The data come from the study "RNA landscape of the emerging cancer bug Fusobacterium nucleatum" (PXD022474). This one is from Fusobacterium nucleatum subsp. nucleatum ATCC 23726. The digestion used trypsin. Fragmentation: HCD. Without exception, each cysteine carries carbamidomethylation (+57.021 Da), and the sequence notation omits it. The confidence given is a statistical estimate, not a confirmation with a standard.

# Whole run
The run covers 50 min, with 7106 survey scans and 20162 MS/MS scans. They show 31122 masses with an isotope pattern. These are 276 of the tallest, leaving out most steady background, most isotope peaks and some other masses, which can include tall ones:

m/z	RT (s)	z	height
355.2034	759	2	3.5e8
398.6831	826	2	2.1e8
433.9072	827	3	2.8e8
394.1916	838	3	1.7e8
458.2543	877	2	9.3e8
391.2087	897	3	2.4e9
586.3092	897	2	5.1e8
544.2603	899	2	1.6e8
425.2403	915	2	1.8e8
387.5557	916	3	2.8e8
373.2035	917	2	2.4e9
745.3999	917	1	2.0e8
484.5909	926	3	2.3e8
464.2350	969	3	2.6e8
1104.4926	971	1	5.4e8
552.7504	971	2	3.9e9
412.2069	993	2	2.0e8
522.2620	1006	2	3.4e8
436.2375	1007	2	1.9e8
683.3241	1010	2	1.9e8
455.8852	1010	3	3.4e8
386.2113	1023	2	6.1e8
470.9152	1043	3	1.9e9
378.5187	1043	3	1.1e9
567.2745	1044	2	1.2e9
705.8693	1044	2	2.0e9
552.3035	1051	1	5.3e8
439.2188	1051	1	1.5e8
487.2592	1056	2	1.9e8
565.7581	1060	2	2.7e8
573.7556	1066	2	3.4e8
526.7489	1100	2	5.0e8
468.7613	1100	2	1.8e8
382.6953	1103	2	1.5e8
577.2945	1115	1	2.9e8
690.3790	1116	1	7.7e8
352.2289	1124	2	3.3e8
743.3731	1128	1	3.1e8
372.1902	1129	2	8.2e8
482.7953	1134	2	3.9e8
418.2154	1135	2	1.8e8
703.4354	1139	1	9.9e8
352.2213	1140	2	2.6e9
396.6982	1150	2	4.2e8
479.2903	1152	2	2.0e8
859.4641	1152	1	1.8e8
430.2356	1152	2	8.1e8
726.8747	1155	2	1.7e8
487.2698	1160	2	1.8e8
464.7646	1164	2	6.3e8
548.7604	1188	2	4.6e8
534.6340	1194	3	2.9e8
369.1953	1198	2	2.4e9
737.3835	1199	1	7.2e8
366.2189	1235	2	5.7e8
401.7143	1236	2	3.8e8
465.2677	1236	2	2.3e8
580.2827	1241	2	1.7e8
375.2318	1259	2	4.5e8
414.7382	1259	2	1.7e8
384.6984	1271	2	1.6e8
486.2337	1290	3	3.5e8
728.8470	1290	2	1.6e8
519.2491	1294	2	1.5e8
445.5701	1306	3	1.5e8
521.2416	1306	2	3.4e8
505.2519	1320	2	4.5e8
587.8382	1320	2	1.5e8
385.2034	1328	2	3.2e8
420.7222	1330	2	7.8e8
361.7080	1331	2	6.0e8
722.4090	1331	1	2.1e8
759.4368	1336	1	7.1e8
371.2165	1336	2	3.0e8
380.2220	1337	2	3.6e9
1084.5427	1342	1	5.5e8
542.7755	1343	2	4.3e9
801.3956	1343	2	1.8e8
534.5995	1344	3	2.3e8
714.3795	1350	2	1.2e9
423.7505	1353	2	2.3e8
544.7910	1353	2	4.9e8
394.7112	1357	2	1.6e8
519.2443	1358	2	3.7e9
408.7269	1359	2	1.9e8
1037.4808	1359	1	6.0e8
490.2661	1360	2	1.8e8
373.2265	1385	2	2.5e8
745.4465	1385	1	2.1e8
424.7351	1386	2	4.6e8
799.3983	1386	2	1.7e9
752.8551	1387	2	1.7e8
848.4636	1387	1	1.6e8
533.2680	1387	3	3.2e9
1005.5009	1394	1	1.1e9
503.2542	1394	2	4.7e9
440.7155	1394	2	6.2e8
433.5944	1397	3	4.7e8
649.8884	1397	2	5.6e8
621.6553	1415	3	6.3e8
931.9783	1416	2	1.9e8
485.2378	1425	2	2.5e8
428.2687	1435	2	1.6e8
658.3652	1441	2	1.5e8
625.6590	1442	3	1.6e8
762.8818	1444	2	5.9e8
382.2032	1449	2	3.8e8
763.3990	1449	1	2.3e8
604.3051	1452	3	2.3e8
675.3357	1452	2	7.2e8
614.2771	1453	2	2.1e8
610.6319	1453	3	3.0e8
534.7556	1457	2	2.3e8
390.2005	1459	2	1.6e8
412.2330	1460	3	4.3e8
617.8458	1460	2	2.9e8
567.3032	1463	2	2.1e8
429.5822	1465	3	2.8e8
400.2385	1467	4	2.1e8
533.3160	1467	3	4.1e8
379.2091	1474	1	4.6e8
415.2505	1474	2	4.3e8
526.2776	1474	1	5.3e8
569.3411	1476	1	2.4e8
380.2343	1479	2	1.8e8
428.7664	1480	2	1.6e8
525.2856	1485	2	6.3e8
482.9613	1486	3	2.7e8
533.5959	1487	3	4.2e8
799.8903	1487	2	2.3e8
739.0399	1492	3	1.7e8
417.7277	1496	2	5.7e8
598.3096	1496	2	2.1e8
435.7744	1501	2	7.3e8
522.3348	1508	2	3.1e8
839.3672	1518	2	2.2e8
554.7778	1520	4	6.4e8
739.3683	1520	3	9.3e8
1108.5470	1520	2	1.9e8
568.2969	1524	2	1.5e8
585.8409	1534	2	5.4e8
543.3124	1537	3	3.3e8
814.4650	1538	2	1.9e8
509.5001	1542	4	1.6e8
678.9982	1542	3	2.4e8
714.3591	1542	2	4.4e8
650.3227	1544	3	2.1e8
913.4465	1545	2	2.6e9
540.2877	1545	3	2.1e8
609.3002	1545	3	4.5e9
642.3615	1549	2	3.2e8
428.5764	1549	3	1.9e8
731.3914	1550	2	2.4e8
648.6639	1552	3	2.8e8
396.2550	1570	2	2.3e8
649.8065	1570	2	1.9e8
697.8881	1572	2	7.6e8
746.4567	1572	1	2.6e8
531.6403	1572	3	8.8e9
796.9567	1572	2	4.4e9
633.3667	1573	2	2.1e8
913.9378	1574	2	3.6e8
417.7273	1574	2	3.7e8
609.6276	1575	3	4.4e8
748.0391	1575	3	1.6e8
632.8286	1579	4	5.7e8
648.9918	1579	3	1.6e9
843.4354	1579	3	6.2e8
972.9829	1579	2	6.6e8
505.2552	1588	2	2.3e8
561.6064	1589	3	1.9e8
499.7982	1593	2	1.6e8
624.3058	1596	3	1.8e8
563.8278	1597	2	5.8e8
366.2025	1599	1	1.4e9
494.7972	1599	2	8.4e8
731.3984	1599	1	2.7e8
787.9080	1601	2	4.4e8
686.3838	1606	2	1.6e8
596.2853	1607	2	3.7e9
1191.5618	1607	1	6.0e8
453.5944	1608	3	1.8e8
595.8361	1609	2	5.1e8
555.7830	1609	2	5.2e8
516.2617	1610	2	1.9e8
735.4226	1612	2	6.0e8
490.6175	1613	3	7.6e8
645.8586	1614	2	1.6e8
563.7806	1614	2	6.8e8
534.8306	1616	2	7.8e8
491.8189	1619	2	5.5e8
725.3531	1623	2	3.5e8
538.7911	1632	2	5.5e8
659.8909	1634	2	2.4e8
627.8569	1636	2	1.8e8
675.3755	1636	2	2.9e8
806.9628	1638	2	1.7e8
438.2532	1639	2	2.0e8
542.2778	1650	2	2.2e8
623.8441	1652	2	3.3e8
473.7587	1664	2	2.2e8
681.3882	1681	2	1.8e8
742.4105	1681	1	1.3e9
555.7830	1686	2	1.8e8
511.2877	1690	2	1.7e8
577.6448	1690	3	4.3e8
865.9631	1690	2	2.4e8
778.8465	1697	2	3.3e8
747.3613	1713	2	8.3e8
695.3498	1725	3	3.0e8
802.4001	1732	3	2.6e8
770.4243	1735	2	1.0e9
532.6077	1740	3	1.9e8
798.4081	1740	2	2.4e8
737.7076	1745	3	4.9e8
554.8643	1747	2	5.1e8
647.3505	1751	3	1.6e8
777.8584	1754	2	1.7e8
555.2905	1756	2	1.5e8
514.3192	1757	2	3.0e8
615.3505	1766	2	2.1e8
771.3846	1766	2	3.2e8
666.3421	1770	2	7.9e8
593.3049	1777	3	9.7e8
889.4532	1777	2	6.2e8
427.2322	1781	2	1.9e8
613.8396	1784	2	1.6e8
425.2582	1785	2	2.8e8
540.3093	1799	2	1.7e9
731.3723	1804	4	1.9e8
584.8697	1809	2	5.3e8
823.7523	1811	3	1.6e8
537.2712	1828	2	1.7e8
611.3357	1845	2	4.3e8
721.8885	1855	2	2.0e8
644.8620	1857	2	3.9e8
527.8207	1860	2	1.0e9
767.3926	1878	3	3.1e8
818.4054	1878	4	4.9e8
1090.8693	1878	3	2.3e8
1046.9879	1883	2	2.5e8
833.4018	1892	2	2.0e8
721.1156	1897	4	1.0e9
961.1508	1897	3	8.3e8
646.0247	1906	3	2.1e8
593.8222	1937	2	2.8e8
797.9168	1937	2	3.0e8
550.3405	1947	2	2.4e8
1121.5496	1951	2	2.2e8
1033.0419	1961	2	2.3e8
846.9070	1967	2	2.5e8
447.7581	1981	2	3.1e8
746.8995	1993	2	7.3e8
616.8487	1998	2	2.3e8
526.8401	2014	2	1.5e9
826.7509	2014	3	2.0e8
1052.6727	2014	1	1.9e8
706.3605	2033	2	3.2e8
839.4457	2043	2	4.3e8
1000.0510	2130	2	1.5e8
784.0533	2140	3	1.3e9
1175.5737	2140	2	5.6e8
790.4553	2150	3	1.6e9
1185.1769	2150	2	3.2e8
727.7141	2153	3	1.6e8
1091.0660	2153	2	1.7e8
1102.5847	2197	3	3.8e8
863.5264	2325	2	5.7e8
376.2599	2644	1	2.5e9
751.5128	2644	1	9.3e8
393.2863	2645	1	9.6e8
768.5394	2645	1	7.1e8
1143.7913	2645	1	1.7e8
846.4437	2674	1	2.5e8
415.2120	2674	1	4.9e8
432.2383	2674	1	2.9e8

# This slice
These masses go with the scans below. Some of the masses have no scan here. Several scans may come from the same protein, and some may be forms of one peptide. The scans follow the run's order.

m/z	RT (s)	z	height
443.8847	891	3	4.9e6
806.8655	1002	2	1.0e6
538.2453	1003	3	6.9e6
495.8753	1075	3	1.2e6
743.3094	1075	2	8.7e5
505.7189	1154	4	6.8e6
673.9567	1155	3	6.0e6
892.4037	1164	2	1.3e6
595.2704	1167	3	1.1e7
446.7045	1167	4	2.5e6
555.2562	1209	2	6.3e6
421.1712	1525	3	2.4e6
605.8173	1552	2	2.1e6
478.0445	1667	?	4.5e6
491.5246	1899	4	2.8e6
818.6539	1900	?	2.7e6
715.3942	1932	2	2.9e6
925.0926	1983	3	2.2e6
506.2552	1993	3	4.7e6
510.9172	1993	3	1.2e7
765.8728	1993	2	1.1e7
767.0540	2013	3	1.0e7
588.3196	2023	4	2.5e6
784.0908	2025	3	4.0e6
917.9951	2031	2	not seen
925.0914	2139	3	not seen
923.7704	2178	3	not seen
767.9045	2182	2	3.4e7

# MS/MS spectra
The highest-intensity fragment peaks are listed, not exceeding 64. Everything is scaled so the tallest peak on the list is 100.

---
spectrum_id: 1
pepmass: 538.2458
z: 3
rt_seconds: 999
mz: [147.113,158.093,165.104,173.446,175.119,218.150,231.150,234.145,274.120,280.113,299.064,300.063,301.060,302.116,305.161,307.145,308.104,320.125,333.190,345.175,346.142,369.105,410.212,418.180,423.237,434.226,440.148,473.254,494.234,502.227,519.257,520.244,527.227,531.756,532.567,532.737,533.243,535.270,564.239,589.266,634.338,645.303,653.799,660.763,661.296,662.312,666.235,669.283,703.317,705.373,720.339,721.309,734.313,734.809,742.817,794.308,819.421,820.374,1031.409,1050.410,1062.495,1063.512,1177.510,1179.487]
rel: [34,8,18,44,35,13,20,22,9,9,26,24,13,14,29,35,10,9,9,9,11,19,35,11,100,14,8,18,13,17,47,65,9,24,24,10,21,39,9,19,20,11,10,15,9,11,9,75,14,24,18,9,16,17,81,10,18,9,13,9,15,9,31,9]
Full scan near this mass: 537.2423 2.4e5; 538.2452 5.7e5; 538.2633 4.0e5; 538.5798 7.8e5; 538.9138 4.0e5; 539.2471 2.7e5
Possible sequences:
1. KFCDNEVREQCK (99%)
From: Acyl-CoA dehydrogenase, C-terminal domain protein (acdA, D5REL3)
Peak annotations:
  147.11 y1
  307.15 y2
  410.21 y6++
  418.18 y3-NH3
  531.76 y8++
  532.57 precursor-NH3+++
  564.24 y4
  589.27 y9++
  653.80 b10++
  660.76 y10-NH3++
  669.28 y10++
  703.32 y5-NH3
  720.34 y5
  734.31 y11-NH3++
  734.81 y11-NH3++ 13C
  742.82 y11++
  794.31 b6
  819.42 y6
  1062.50 y8
  1177.51 y9

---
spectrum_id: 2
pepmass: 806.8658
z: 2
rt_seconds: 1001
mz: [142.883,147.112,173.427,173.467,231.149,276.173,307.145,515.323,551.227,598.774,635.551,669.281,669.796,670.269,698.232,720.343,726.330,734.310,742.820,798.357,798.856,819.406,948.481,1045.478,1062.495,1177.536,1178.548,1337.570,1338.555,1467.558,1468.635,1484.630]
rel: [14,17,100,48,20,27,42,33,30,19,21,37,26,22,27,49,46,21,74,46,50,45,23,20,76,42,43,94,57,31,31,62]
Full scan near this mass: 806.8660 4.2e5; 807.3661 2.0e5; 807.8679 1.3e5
Same neutral mass as scan 1, in a different charge state and at about the same time. Shared peaks include scan 1's y1, y2, y5, y6, y8, y9, y10++ and y11++.
Possible sequences:
1. KFCDNEVREQCK (99%)
From: Acyl-CoA dehydrogenase, C-terminal domain protein (acdA, D5REL3)
Peak annotations:
  147.11 y1
  276.17 b2
  307.15 y2
  551.23 b4
  669.28 y10++
  720.34 y5
  734.31 y11-NH3++
  742.82 y11++
  798.36 precursor-NH3++
  798.86 precursor-NH3++ 13C
  819.41 y6
  1045.48 y8-NH3
  1062.50 y8
  1177.54 y9
  1178.55 b9
  1337.57 y10
  1484.63 y11

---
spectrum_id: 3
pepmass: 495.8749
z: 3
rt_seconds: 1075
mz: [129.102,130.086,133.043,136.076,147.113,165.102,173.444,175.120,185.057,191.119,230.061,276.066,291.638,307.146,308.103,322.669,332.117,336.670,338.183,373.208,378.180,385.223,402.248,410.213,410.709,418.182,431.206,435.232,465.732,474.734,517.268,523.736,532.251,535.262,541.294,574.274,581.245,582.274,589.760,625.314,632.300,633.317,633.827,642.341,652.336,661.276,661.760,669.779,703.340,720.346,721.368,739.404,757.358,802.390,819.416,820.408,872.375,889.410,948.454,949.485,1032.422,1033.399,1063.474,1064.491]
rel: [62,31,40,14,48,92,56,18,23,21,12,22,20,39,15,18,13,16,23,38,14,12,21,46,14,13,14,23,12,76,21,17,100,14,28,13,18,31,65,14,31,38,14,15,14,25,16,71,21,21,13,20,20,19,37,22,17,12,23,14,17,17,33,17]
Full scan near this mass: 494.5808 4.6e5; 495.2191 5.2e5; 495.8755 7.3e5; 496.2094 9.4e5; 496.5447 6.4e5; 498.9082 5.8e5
Relative to scan 1, the neutral mass is about 127.11 Da lighter. Shared peaks include scan 1's y1, y2, y5, y6 and y6++.
Possible sequences:
1. FCDN[Deamidated]EVREQCK (99%)
From: Acyl-CoA dehydrogenase, C-terminal domain protein (acdA, D5REL3)
Peak annotations:
  129.10 y1-H2O
  130.09 y1-NH3
  133.04 imm C(cam)
  147.11 y1
  276.07 int(CD)
  307.15 y2
  308.10 b2
  385.22 int(EVR)
  410.21 y6++
  418.18 y3-NH3
  465.73 y7-H2O++
  474.73 y7++
  523.74 y8-NH3++
  532.25 y8++
  581.25 b9-H2O++
  589.76 y9++
  669.78 y10++
  720.35 y5
  802.39 y6-NH3
  819.42 y6
  948.45 y7
  1033.40 b8-H2O
  1063.47 y8

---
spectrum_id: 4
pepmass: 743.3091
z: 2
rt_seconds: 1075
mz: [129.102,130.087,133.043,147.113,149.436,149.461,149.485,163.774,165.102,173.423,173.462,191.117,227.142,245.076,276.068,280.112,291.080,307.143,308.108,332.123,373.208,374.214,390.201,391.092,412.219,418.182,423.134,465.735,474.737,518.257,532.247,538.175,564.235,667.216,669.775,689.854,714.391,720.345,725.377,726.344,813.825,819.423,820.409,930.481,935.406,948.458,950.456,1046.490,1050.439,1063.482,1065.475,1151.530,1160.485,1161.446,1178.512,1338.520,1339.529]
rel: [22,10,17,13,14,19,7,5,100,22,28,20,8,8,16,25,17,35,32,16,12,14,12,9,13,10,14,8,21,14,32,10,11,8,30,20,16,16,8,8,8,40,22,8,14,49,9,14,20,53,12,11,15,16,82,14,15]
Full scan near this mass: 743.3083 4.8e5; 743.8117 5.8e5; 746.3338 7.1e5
Same neutral mass as scan 3, in a different charge state and at about the same time. Recurring here: scan 3's y2, y5, y6, y7, y7++, y8, y8++ and y10++.
Possible sequences:
1. FCDN[Deamidated]EVREQCK (99%)
From: Acyl-CoA dehydrogenase, C-terminal domain protein (acdA, D5REL3)
Peak annotations:
  129.10 y1-H2O
  130.09 y1-NH3
  133.04 imm C(cam)
  147.11 y1
  245.08 int(N[Deamidated]E)
  276.07 int(CD)
  280.11 a2
  307.14 y2
  308.11 b2
  391.09 int(CDN[Deamidated])
  418.18 y3-NH3
  423.13 b3
  465.74 y7-H2O++
  474.74 y7++
  532.25 y8++
  564.24 y4
  667.22 b5
  669.78 y10++
  720.35 y5
  819.42 y6
  948.46 y7
  1063.48 y8
  1160.49 y9-H2O
  1161.45 b9-H2O
  1178.51 y9
  1338.52 y10
  1339.53 b10

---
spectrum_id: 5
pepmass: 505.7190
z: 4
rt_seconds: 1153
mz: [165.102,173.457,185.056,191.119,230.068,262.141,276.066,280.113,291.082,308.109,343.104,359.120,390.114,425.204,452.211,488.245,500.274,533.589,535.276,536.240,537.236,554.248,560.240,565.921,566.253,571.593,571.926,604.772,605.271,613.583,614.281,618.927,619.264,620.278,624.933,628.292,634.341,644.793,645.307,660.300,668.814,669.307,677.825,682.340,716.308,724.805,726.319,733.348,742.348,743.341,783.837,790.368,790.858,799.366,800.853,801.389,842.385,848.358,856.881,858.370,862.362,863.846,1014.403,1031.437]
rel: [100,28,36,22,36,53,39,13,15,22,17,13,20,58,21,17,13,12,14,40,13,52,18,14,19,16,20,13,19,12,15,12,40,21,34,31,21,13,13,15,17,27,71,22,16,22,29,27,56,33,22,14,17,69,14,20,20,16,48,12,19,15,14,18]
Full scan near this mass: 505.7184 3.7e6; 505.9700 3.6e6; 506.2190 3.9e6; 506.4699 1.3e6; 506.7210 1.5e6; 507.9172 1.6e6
Against scan 3, the neutral mass is about 534.24 Da heavier. The peaks in common include scan 3's b2. Moved by the same mass, divided by the ion's charge: that scan's y8++ to 799.37 (y12++ here), y9++ to 856.88 (y13++ here).
Possible sequences:
1. FCDNEVREQCKEYDK (99%)
From: Acyl-CoA dehydrogenase, C-terminal domain protein (acdA, D5REL3)
Peak annotations:
  262.14 y2
  276.07 int(CD)
  280.11 a2
  308.11 b2
  359.12 int(DNE)
  425.20 y3
  452.21 y10+++
  536.24 y4-H2O
  554.25 y4
  571.59 y13+++
  571.93 y13+++ 13C
  624.93 y14+++
  628.29 y9++
  668.81 y10-H2O++
  669.31 y10-NH3++
  677.83 y10++
  682.34 y5
  724.81 b11-H2O++
  733.35 y11-H2O++
  742.35 y11++
  790.37 y12-H2O++
  790.86 y12-NH3++
  799.37 y12++
  842.39 y6
  848.36 y13-NH3++
  856.88 y13++

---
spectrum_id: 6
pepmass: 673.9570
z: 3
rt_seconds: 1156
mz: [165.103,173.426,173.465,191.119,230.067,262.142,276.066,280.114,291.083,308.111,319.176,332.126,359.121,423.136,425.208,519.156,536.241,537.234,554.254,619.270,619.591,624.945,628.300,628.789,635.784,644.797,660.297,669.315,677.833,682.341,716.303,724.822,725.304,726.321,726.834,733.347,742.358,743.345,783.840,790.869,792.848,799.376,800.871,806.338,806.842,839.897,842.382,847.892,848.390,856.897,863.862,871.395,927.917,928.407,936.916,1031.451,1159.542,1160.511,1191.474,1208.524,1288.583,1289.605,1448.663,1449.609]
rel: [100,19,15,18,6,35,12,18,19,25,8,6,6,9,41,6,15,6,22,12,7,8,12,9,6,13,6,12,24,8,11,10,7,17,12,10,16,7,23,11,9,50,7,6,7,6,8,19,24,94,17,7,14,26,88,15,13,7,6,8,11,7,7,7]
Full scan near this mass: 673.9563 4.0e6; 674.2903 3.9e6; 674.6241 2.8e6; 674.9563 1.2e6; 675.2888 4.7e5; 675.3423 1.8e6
Same neutral mass as scan 5, in a different charge state and at about the same time. The peaks in common include scan 5's y5, y6, y9++, y10++, y11++, y12++, y13++ and y14+++.
Possible sequences:
1. FCDNEVREQCKEYDK (99%)
From: Acyl-CoA dehydrogenase, C-terminal domain protein (acdA, D5REL3)
Peak annotations:
  262.14 y2
  276.07 int(CD)
  280.11 a2
  308.11 b2
  423.14 b3
  425.21 y3
  519.16 int(CDNE)
  536.24 y4-H2O
  537.23 y4-NH3
  554.25 y4
  624.95 y14+++
  628.30 y9++
  669.32 y10-NH3++
  677.83 y10++
  682.34 y5
  724.82 b11-H2O++
  725.30 b11-NH3++
  733.35 y11-H2O++
  742.36 y11++
  790.87 y12-NH3++
  799.38 y12++
  842.38 y6
  847.89 y13-H2O++
  848.39 y13-NH3++
  856.90 y13++
  927.92 y14-H2O++
  928.41 y14-NH3++
  936.92 y14++
  1160.51 b9-H2O
  1449.61 b11-NH3

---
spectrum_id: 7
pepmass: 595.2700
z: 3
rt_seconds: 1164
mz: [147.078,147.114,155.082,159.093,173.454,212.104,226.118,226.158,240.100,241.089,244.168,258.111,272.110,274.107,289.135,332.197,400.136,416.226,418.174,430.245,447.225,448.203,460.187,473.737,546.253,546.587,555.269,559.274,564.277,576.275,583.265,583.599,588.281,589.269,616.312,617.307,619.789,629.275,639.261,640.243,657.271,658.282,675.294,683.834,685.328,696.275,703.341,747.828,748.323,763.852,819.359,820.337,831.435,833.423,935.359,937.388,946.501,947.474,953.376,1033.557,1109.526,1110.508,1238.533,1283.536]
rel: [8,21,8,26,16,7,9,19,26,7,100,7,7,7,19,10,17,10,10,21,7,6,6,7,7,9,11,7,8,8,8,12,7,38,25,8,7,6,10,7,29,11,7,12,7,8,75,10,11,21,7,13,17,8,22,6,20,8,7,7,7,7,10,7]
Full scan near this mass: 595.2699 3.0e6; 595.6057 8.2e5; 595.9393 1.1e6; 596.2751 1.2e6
Possible sequences:
1. EQCKEYDKSGEWPK (99%)
From: Acyl-CoA dehydrogenase, C-terminal domain protein (acdA, D5REL3)
Peak annotations:
  147.11 y1
  159.09 imm W
  226.16 y2-H2O
  240.10 b2-H2O
  244.17 y2
  258.11 b2
  289.14 int(CK)
  400.14 b3-H2O
  416.23 y7++
  418.17 int(CKE)
  430.25 y3
  460.19 int(SGEW)
  473.74 y8++
  546.25 y9-H2O++
  555.27 y9++
  589.27 precursor-H2O+++
  616.31 y5
  619.79 y10++
  657.27 b5-H2O
  683.83 y11++
  685.33 y6-H2O
  703.34 y6
  763.85 y12++
  819.36 b13++
  820.34 b6-H2O
  831.44 y7
  935.36 b7-H2O
  953.38 b7
  1109.53 y9

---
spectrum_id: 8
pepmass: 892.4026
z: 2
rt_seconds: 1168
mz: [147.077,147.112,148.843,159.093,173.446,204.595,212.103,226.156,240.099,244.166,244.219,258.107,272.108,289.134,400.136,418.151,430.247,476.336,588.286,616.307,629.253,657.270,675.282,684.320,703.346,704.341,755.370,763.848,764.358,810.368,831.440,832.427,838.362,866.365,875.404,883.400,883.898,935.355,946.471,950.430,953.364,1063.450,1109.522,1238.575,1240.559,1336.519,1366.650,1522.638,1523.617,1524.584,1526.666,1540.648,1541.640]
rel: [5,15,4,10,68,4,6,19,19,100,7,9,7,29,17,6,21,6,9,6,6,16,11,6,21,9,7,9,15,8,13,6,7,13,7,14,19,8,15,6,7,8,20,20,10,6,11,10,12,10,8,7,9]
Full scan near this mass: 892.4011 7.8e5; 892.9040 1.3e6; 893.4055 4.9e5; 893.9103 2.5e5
Same neutral mass as scan 7, in a different charge state and at about the same time. Shared peaks include scan 7's y1, y2, y3, y5, y6, y7, y9 and y12++.
Possible sequences:
1. EQCKEYDKSGEWPK (99%)
From: Acyl-CoA dehydrogenase, C-terminal domain protein (acdA, D5REL3)
Peak annotations:
  147.11 y1
  159.09 imm W
  226.16 y2-H2O
  240.10 b2-H2O
  244.17 y2
  258.11 b2
  289.13 int(CK)
  400.14 b3-H2O
  430.25 y3
  616.31 y5
  657.27 b5-H2O
  675.28 b5
  703.35 y6
  763.85 y12++
  831.44 y7
  883.40 precursor-H2O++
  883.90 precursor-NH3++
  935.36 b7-H2O
  946.47 y8
  953.36 b7
  1063.45 b8-H2O
  1109.52 y9
  1238.58 y10
  1366.65 y11
  1522.64 b12-H2O
  1523.62 b12-NH3
  1526.67 y12
  1540.65 b12
  1541.64 b12 13C

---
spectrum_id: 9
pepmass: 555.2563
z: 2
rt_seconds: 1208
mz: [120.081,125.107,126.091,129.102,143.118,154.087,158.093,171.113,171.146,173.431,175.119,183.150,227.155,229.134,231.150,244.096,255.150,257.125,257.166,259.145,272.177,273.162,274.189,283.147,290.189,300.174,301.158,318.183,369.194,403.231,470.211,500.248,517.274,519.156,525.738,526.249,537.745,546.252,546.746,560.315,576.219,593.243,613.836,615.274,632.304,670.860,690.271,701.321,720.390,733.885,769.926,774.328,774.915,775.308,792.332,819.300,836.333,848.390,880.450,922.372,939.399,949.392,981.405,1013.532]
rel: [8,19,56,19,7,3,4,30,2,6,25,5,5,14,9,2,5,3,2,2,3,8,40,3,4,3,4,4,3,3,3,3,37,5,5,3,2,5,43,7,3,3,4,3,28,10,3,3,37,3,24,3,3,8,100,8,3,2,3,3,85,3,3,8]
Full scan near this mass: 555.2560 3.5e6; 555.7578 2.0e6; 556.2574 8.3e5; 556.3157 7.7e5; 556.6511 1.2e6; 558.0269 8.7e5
Possible sequences:
1. [Acetyl]-KFCDNEVR (90%)
From: Acyl-CoA dehydrogenase, C-terminal domain protein (acdA, D5REL3)
Peak annotations:
  120.08 imm F
  143.12 a1
  158.09 y1-NH3
  171.11 b1
  175.12 y1
  244.10 int(NE)
  257.17 y2-NH3
  259.15 y4++
  274.19 y2
  290.19 a2
  300.17 b2-H2O
  301.16 b2-NH3
  318.18 b2
  403.23 y3
  470.21 y7++
  500.25 y4-NH3
  517.27 y4
  519.16 int(CDNE)
  546.25 precursor-H2O++
  546.75 precursor-NH3++
  576.22 b4-NH3
  593.24 b4
  615.27 y5-NH3
  632.30 y5
  774.33 y6-H2O
  775.31 y6-NH3
  792.33 y6
  819.30 b6-NH3
  836.33 b6
  922.37 y7-NH3
  939.40 y7

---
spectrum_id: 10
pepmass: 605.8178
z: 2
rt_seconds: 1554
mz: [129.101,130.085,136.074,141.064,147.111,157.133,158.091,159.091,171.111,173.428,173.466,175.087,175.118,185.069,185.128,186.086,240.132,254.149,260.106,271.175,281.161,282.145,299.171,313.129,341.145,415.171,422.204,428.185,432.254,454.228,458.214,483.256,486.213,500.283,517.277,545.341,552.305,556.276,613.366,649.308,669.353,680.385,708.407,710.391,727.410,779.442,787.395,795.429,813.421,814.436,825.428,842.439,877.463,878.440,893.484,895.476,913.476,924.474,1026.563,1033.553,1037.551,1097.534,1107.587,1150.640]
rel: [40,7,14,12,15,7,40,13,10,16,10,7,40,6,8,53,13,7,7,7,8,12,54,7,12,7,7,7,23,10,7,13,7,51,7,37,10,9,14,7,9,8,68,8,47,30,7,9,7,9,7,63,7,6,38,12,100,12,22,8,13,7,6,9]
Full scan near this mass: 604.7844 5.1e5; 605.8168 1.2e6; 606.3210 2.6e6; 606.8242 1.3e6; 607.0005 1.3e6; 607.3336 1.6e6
Possible sequences:
1. LGM[Oxidation]NAYLSVAR (99%)
From: Probable cytosol aminopeptidase (pepA, Q8RHT8)
Peak annotations:
  136.07 imm Y
  158.09 y1-NH3
  171.11 b2
  175.12 y1
  254.15 b3-CH4SO
  415.17 b4-NH3
  432.25 y4
  545.34 y5
  708.41 y6
  779.44 y7
  893.48 y8
  1097.53 y10
Looks chimeric with: NALANNIPIDR (2+, m/z 605.83): b2 186.09, b3 299.17, y4 500.28, y5 613.37, y6 727.41

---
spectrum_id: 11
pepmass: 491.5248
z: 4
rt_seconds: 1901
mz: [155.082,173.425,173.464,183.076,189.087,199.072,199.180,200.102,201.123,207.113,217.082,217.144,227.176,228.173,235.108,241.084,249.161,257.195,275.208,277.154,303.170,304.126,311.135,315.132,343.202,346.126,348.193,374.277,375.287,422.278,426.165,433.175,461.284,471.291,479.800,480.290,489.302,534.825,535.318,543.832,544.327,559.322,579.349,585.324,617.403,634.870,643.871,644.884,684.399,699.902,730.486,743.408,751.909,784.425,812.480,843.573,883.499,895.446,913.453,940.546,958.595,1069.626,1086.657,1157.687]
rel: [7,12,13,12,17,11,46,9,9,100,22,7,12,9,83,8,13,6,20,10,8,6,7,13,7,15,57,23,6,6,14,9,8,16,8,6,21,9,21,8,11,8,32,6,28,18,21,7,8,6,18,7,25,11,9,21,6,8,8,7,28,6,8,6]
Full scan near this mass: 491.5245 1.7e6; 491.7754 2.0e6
Possible sequences:
1. AYLISEEAQDLLKDVKK (99%)
From: Acyl-CoA dehydrogenase, C-terminal domain protein (acdA, D5REL3)
Peak annotations:
  189.09 int(SE-CO)
  199.07 int(SE-H2O)
  199.18 int(LI-CO)
  200.10 int(AQ)
  201.12 int(IS)
  207.11 a2
  217.08 int(SE)
  227.18 int(LI)
  228.17 int(VK)
  235.11 b2
  249.16 int(YL-CO)
  275.21 y2
  277.15 int(YL)
  315.13 int(AQD)
  346.13 int(SEE)
  348.19 b3
  374.28 y3
  471.29 y4-H2O
  479.80 y8++
  489.30 y4
  534.83 y9-H2O++
  535.32 y9-NH3++
  543.83 y9++
  579.35 y10++
  617.40 y5
  634.87 y11-H2O++
  643.87 y11++
  730.49 y6
  751.91 y13++
  843.57 y7
  958.60 y8
  1069.63 y9-NH3
  1086.66 y9
  1157.69 y10

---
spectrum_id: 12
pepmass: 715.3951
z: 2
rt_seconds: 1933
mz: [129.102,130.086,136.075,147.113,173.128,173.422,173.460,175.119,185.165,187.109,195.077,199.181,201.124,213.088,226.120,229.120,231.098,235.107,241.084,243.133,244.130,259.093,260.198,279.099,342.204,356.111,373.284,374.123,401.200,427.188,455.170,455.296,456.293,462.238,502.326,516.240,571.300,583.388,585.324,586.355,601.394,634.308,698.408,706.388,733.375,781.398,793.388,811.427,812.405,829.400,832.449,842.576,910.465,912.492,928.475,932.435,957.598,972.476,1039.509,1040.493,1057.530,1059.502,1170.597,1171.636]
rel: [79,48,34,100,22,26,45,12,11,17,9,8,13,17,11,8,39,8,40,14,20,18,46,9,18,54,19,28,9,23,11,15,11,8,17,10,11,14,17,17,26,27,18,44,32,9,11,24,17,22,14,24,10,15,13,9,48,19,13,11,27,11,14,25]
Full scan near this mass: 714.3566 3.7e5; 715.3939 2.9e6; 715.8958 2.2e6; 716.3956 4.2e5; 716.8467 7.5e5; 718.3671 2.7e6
Possible sequences:
1. EEDVDKLVELIK (99%)
From: Beta-eliminating lyase (ltaE, D5RDS2)
Peak annotations:
  129.10 y1-H2O
  130.09 y1-NH3
  147.11 y1
  201.12 int(VE-CO)
  229.12 int(VE)
  231.10 a2
  241.08 b2-H2O
  243.13 int(EL)
  244.13 int(DK)
  259.09 b2
  260.20 y2
  342.20 int(LVE)
  356.11 b3-H2O
  373.28 y3
  374.12 b3
  502.33 y4
  583.39 y5-H2O
  586.36 y10++
  601.39 y5
  706.39 precursor-H2O++
  829.40 b7
  842.58 y7
  910.47 b8-H2O
  928.48 b8
  957.60 y8
  1039.51 b9-H2O
  1040.49 b9-NH3
  1170.60 b10

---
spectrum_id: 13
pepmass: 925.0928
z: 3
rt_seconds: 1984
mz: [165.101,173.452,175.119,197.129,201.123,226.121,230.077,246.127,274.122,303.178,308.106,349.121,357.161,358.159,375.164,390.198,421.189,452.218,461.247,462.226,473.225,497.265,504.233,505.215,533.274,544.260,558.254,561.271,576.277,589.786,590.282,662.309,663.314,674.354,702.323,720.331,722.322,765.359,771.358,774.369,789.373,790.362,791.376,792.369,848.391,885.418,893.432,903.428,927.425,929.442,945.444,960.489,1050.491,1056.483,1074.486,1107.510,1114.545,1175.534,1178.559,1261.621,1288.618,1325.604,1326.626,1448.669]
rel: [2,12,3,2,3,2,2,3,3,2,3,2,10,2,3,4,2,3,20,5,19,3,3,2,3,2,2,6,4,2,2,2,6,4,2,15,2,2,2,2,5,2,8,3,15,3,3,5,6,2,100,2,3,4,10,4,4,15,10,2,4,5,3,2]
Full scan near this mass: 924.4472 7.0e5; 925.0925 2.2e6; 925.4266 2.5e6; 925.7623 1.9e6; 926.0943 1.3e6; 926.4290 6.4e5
Possible sequences:
1. MCDLVLGGGFGAFCLTEPGAGSDASAGR (90%)
From: a variant or close relative of Acyl-CoA dehydrogenase, C-terminal domain protein (acdA, D5REL3)
Peak annotations:
  175.12 y1
  226.12 int(PGA)
  246.13 int(CL-CO)
  274.12 int(CL)
  303.18 y3
  308.11 int(FC)
  461.25 y5
  473.23 y11++
  576.28 y6
  663.31 y7
  702.32 y8-H2O
  720.33 y8
  771.36 b7-H2O
  789.37 b7
  791.38 y9
  848.39 y10
  885.42 b9-H2O
  903.43 b9
  927.43 y11-H2O
  945.44 y11
  1050.49 b10
  1056.48 y12-H2O
  1074.49 y12
  1107.51 b11
  1175.53 y13
  1178.56 b12
  1288.62 y14
  1325.60 b13
  1448.67 y15

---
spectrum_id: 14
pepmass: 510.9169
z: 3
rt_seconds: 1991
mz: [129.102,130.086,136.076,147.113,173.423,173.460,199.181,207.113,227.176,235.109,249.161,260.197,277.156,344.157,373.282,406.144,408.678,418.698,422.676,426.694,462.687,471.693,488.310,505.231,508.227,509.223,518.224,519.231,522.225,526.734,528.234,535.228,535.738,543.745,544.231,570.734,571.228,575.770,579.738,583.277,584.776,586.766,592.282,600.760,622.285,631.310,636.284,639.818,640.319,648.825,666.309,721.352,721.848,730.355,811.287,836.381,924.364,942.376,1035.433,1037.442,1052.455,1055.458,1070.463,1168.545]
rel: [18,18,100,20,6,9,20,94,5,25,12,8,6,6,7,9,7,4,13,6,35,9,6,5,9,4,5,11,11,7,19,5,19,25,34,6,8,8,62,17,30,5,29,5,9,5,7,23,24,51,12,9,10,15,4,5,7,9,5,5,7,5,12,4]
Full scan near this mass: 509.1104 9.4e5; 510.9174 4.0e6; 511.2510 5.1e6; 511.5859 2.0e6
Possible sequences:
1. AYLISEEAQDLLK, carrying a calcium ion in place of two protons (+37.947 Da) at an undetermined site (90%)
From: Acyl-CoA dehydrogenase, C-terminal domain protein (acdA, D5REL3)
Peak annotations:
  129.10 y1-H2O
  130.09 y1-NH3
  136.08 imm Y
  147.11 y1
  199.18 int(LI-CO)
  207.11 a2
  227.18 int(LI)
  235.11 b2
  249.16 int(YL-CO)
  260.20 y2
  277.16 int(YL)
  373.28 y3
  418.70 y7-H2O++
  488.31 y4
  526.73 y9-H2O++
  535.74 y9++
  583.28 y10-H2O++
  592.28 y10++
  639.82 y11-H2O++
  640.32 y11-H2O++ 13C
  648.83 y11++
  721.35 y12-H2O++
  721.85 y12-NH3++
  730.36 y12++
  836.38 y7-H2O
  1052.46 y9-H2O
  1070.46 y9

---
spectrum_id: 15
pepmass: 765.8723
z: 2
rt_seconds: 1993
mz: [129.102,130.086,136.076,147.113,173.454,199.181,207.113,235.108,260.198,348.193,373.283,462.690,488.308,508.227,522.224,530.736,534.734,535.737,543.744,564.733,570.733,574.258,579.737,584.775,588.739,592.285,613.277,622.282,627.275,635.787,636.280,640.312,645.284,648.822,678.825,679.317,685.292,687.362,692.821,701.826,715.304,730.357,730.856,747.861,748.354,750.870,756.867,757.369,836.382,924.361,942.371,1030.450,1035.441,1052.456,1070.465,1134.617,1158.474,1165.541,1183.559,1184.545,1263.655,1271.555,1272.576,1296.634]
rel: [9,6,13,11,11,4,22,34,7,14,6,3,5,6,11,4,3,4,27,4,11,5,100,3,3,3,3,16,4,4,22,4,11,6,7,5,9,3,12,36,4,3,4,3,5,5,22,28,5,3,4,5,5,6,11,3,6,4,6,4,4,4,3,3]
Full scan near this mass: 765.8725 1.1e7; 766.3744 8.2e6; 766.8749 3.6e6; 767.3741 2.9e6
Same neutral mass as scan 14, at another charge and at about the same time. A modification may sit on another residue here, which would move the fragments between the two sites. Recurring here: that scan's y2, y3, y4, y9, y9++, y10++, y11++ and y12++.
Possible sequences:
1. AYLISEEAQDLLK, carrying a calcium ion in place of two protons (+37.947 Da) at an undetermined site (90%)
From: Acyl-CoA dehydrogenase, C-terminal domain protein (acdA, D5REL3)
Peak annotations:
  129.10 y1-H2O
  130.09 y1-NH3
  136.08 imm Y
  147.11 y1
  207.11 a2
  235.11 b2
  260.20 y2
  348.19 b3
  373.28 y3
  488.31 y4
  535.74 y9++
  592.29 y10++
  640.31 y11-NH3++
  648.82 y11++
  715.30 b6
  730.36 y12++
  730.86 y12++ 13C
  756.87 precursor-H2O++
  757.37 precursor-NH3++
  1052.46 y9-H2O
  1070.47 y9
  1158.47 b10
  1165.54 y10-H2O
  1183.56 y10
  1271.56 b11
  1296.63 y11

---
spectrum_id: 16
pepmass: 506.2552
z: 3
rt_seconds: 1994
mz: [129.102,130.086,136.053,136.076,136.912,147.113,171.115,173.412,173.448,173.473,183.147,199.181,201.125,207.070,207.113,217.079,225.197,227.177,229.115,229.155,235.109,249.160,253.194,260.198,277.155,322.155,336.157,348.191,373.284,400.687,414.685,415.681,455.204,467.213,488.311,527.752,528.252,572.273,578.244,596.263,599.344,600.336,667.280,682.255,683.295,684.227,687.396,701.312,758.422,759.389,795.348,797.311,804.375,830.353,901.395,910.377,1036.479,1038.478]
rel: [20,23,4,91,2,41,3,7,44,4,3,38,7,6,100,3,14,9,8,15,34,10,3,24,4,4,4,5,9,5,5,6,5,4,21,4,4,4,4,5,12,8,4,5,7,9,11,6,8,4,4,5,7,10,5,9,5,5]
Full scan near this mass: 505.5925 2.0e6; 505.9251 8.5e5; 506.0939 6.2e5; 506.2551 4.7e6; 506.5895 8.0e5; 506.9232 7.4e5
Against scan 14, the neutral mass is about 13.99 Da lighter. Recurring here: that scan's b2, y1, y2, y3 and y4.
Possible sequences:
1. AYLISEEAQDLLK with an aluminium ion in place of three protons (+23.958 Da); the site is not settled (90%)
From: Acyl-CoA dehydrogenase, C-terminal domain protein (acdA, D5REL3)
Peak annotations:
  129.10 y1-H2O
  130.09 y1-NH3
  136.08 imm Y
  147.11 y1
  199.18 int(LI-CO)
  201.13 int(IS)
  207.11 a2
  227.18 int(LI)
  235.11 b2
  249.16 int(YL-CO)
  260.20 y2
  277.16 int(YL)
  348.19 b3
  373.28 y3
  467.21 int(LISE[Cation:Al])
  488.31 y4
  599.34 y5-NH3
  683.30 b6-H2O
  687.40 y6
  701.31 b6
  830.35 b7
  901.40 b8
  1038.48 y9-H2O

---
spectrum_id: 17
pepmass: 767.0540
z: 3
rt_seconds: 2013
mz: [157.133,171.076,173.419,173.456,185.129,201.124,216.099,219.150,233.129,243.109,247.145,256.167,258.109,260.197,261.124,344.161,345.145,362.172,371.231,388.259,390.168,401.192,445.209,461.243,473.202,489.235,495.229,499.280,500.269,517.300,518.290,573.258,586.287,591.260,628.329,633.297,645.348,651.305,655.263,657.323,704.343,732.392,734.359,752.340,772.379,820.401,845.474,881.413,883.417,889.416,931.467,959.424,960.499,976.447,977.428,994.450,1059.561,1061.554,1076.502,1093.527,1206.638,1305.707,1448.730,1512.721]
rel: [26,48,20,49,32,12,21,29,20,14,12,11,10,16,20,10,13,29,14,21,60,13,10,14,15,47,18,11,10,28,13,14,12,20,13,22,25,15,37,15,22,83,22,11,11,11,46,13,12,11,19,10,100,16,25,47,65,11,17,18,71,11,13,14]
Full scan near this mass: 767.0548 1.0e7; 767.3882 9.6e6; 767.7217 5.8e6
Possible sequences:
1. LATDSYTNQVFVDLSQEQIK (99%)
From: Beta-eliminating lyase (ltaE, D5RDS2)
Peak annotations:
  157.13 a2
  185.13 b2
  201.12 int(LS)
  216.10 int(TN)
  219.15 int(VF-CO)
  243.11 int(NQ)
  247.15 int(VF)
  258.11 int(QE)
  260.20 y2
  362.17 int(FVD)
  371.23 y3-NH3
  388.26 y3
  461.24 int(VFVD)
  473.20 int(SQEQ)
  499.28 y4-H2O
  500.27 y4-NH3
  517.30 y4
  628.33 y5-NH3
  633.30 b6-H2O
  645.35 y5
  651.31 b6
  732.39 y6
  752.34 b7
  845.47 y7
  960.50 y8
  976.45 b9-H2O
  977.43 b9-NH3
  994.45 b9
  1059.56 y9
  1076.50 b10-NH3
  1093.53 b10
  1206.64 y10
  1305.71 y11

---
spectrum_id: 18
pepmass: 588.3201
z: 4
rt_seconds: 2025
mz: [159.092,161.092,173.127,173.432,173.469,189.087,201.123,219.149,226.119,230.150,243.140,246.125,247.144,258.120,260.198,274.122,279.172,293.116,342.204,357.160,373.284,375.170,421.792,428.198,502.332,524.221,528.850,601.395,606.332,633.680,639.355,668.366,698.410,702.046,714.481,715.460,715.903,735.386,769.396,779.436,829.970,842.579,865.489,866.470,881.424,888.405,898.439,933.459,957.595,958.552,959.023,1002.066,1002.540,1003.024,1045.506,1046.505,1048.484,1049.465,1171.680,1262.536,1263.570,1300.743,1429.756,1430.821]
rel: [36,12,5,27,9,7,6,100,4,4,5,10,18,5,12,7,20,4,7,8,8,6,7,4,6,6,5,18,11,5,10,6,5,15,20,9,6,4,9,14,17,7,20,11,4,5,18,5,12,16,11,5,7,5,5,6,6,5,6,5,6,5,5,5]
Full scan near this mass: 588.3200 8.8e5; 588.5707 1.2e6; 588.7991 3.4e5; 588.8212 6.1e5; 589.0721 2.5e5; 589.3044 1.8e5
Against scan 12, the neutral mass is about 920.48 Da heavier. Recurring here: scan 12's y2, y3, y4, y5, y7 and y8.
Possible sequences:
1. FVTSWATKEEDVDKLVELIK (99%)
From: Beta-eliminating lyase (ltaE, D5RDS2)
Peak annotations:
  159.09 imm W
  161.09 int(TS-CO)
  189.09 int(TS)
  201.12 int(VT)
  219.15 a2
  230.15 int(TK)
  246.13 int(SW-CO)
  247.14 b2
  260.20 y2
  274.12 int(SW)
  342.20 int(LVE)
  357.16 int(TSW-H2O)
  373.28 y3
  375.17 int(TSW)
  421.79 y7++
  502.33 y4
  528.85 y9++
  601.40 y5
  639.36 y16+++
  668.37 y17+++
  702.05 y18+++
  714.48 y6
  735.39 b19+++
  779.44 y13++
  829.97 y14++
  842.58 y7
  865.49 y15++
  957.60 y8
  1171.68 y10
  1300.74 y11

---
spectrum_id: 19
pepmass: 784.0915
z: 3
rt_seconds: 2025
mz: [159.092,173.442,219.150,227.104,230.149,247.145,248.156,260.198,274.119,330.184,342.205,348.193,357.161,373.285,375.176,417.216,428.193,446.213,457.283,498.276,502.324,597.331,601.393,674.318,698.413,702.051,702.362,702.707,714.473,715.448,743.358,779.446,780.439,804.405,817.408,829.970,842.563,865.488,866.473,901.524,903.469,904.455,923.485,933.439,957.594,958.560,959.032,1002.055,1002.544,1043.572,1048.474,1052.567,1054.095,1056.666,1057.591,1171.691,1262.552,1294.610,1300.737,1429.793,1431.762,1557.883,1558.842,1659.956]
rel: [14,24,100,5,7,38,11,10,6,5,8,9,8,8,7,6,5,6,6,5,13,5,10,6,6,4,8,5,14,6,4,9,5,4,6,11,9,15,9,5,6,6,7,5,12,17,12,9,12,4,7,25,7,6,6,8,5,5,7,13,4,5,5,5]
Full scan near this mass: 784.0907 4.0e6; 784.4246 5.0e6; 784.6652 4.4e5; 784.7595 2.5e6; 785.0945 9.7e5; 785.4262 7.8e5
Same neutral mass as scan 18, in a different charge state and at about the same time. Recurring here: scan 18's y7, y8, y10, y11, y13++, y14++, y15++ and y18+++.
Possible sequences:
1. FVTSWATKEEDVDKLVELIK (99%)
From: Beta-eliminating lyase (ltaE, D5RDS2)
Peak annotations:
  159.09 imm W
  219.15 a2
  230.15 int(TK)
  247.15 b2
  260.20 y2
  274.12 int(SW)
  330.18 b3-H2O
  342.21 int(LVE)
  348.19 b3
  373.29 y3
  417.22 b4-H2O
  502.32 y4
  601.39 y5
  674.32 b6-H2O
  702.05 y18+++
  714.47 y6
  779.45 y13++
  829.97 y14++
  842.56 y7
  865.49 y15++
  903.47 b8-H2O
  904.46 b8-NH3
  957.59 y8
  1002.06 y17++
  1043.57 y18-H2O++
  1052.57 y18++
  1056.67 y9
  1171.69 y10
  1294.61 b11
  1300.74 y11
  1429.79 y12
  1557.88 y13

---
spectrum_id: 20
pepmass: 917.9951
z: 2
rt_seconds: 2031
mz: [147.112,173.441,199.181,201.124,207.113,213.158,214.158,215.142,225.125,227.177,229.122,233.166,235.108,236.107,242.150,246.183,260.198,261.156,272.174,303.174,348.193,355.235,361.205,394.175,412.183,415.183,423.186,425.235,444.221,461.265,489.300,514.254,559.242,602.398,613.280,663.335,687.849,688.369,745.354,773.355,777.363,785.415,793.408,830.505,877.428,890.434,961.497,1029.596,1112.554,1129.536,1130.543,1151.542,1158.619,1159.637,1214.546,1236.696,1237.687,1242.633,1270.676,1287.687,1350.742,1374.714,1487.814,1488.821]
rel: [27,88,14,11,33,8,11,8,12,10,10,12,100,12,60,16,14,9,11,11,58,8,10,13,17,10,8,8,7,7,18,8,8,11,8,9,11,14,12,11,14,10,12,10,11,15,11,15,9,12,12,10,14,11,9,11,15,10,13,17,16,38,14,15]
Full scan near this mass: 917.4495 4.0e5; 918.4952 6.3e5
Relative to scan 11, this peptide measures about 128.09 Da lighter. The peaks in common include that scan's b2 and b3. Moved by the same mass: scan 11's y2 to 147.11 (y1 here), y3 to 246.18 (y2 here), y4 to 361.21 (y3 here), y5 to 489.30 (y4 here), y6 to 602.40 (y5 here).
Possible sequences:
1. AYLISEEAQDLLKDVK (99%)
From: Acyl-CoA dehydrogenase, C-terminal domain protein (acdA, D5REL3)
Peak annotations:
  147.11 y1
  207.11 a2
  235.11 b2
  246.18 y2
  348.19 b3
  361.21 y3
  489.30 y4
  602.40 y5
  687.85 y12++
  830.51 y7
  877.43 b8
  1029.60 y9
  1158.62 y10
  1270.68 y11-NH3
  1287.69 y11
  1374.71 y12
  1487.81 y13
  1488.82 y13 13C

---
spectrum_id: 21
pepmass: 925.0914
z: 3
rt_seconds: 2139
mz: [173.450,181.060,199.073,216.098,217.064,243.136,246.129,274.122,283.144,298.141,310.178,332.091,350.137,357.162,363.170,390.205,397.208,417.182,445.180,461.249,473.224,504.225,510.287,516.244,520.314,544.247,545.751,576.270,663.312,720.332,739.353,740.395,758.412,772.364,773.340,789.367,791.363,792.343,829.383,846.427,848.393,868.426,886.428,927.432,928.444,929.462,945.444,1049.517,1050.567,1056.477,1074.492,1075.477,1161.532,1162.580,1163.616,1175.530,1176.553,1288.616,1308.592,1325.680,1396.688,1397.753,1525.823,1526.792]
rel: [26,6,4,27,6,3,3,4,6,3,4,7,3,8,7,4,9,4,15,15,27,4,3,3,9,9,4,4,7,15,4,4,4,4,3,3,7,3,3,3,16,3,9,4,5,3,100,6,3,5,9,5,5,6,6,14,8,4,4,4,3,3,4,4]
Same precursor as scan 13, but 3 min later. Shared peaks include scan 13's y8, y9, y10, y11, y11++, y12, y13 and y14.
Possible sequences:
1. MCDLVLGGGFGAFCLTEPGAGSDASAGR (90%)
From: a variant or close relative of Acyl-CoA dehydrogenase, C-terminal domain protein (acdA, D5REL3)
Peak annotations:
  216.10 int(AGS)
  246.13 int(CL-CO)
  274.12 int(CL)
  283.14 int(PGAG)
  390.21 y4
  461.25 y5
  473.22 y11++
  576.27 y6
  663.31 y7
  720.33 y8
  789.37 b7
  791.36 y9
  848.39 y10
  927.43 y11-H2O
  945.44 y11
  1056.48 y12-H2O
  1074.49 y12
  1175.53 y13
  1288.62 y14

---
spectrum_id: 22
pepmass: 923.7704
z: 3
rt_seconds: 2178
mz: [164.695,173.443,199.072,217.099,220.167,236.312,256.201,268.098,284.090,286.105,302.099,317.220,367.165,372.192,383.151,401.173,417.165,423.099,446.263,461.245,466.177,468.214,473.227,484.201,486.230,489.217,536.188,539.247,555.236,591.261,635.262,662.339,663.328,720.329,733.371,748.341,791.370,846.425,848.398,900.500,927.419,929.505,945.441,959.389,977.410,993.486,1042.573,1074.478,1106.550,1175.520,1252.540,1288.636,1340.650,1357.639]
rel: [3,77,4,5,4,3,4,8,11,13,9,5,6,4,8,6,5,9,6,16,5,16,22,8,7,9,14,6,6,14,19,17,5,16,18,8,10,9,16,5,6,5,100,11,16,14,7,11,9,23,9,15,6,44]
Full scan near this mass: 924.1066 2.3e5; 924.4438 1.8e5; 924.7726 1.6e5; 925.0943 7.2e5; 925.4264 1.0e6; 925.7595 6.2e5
Possible sequences:
1. M[Oxidation]CDLVLAGGLGAFCLTEPGAGSDASAGR (90%)
From: a variant or close relative of Acyl-CoA dehydrogenase, C-terminal domain protein (acdA, D5REL3)
Peak annotations:
  372.19 y4-H2O
  423.10 b3
  461.25 y5
  473.23 y11++
  536.19 b4
  635.26 b5
  720.33 y8
  748.34 b6
  791.37 y9
  848.40 y10
  927.42 y11-H2O
  945.44 y11
  1074.48 y12
  1175.52 y13
  1288.64 y14

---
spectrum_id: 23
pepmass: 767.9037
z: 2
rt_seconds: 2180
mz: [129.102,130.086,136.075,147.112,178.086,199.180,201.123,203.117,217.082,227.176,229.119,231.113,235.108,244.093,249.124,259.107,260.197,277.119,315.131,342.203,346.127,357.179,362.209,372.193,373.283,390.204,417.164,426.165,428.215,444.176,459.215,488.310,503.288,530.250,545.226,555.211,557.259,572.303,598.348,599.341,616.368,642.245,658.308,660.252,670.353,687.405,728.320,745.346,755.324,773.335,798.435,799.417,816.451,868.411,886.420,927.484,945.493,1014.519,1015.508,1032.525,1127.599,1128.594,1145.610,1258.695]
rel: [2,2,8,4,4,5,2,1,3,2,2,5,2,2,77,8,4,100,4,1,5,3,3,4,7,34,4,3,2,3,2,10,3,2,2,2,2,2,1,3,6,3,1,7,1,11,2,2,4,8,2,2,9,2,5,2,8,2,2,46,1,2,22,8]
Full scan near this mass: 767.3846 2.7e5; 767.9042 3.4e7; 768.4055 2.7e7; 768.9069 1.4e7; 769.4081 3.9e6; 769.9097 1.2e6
Relative to scan 15, the neutral mass is about 4.06 Da heavier. The peaks in common include scan 15's y1, y2, y3 and y4.
Possible sequences:
1. [Acetyl]-AYLISEEAQDLLK (99%)
From: Acyl-CoA dehydrogenase, C-terminal domain protein (acdA, D5REL3)
Peak annotations:
  129.10 y1-H2O
  130.09 y1-NH3
  136.08 imm Y
  147.11 y1
  199.18 int(LI-CO)
  201.12 int(IS)
  217.08 int(SE)
  227.18 int(LI)
  229.12 int(DL)
  244.09 int(QD)
  249.12 a2
  259.11 b2-H2O
  260.20 y2
  277.12 b2
  315.13 int(AQD)
  342.20 int(DLL)
  346.13 int(SEE)
  357.18 int(QDL)
  362.21 a3
  372.19 b3-H2O
  373.28 y3
  390.20 b3
  417.16 int(SEEA)
  428.22 int(AQDL)
  444.18 int(EAQD)
  488.31 y4
  503.29 b4
  599.34 y5-NH3
  616.37 y5
  687.41 y6
  798.44 y7-H2O
  799.42 y7-NH3
  816.45 y7
  927.48 y8-H2O
  945.49 y8
  1014.52 y9-H2O
  1015.51 y9-NH3
  1032.53 y9
  1127.60 y10-H2O
  1128.59 y10-H2O 13C
  1145.61 y10
  1258.70 y11

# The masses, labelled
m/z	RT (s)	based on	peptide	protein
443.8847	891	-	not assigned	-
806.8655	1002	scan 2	KFCDNEVREQCK	acdA
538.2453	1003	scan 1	KFCDNEVREQCK	acdA
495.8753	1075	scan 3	FCDN[Deamidated]EVREQCK	acdA
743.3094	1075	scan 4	FCDN[Deamidated]EVREQCK	acdA
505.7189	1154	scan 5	FCDNEVREQCKEYDK	acdA
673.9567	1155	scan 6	FCDNEVREQCKEYDK	acdA
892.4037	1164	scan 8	EQCKEYDKSGEWPK	acdA
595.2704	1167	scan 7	EQCKEYDKSGEWPK	acdA
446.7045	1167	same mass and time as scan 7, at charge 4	EQCKEYDKSGEWPK	acdA
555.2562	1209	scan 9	[Acetyl]-KFCDNEVR	acdA
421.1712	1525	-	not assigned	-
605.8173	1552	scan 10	LGM[Oxidation]NAYLSVAR	pepA
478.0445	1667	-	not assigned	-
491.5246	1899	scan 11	AYLISEEAQDLLKDVKK	acdA
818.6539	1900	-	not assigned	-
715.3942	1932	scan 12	EEDVDKLVELIK	ltaE
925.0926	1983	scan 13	MCDLVLGGGFGAFCLTEPGAGSDASAGR	a variant or close relative of acdA
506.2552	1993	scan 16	AYLISEEAQDLLK with an aluminium ion in place of three protons (+23.958 Da); the site is not settled	acdA
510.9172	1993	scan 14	AYLISEEAQDLLK, carrying a calcium ion in place of two protons (+37.947 Da) at an undetermined site	acdA
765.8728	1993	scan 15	AYLISEEAQDLLK with a calcium ion in place of two protons (+37.947 Da) (unlocalised)	acdA
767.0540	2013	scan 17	LATDSYTNQVFVDLSQEQIK	ltaE
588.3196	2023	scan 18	FVTSWATKEEDVDKLVELIK	ltaE
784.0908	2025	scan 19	FVTSWATKEEDVDKLVELIK	ltaE
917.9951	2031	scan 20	AYLISEEAQDLLKDVK	acdA
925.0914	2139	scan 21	MCDLVLGGGFGAFCLTEPGAGSDASAGR	a variant or close relative of acdA
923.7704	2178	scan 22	M[Oxidation]CDLVLAGGLGAFCLTEPGAGSDASAGR	a variant or close relative of acdA
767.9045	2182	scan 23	[Acetyl]-AYLISEEAQDLLK	acdA

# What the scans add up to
- Scans 1, 2, 3, 4, 5, 6, 7, 8, 9, 11, 13, 14, 15, 16, 20, 21, 22 and 23: 10 peptides of Acyl-CoA dehydrogenase, C-terminal domain protein (acdA, D5REL3) or of its close relatives.
- Scans 12, 17, 18 and 19: 3 peptides of Beta-eliminating lyase (ltaE, D5RDS2). These scans cover residues 277-296 and 319-338 of its 340 residues.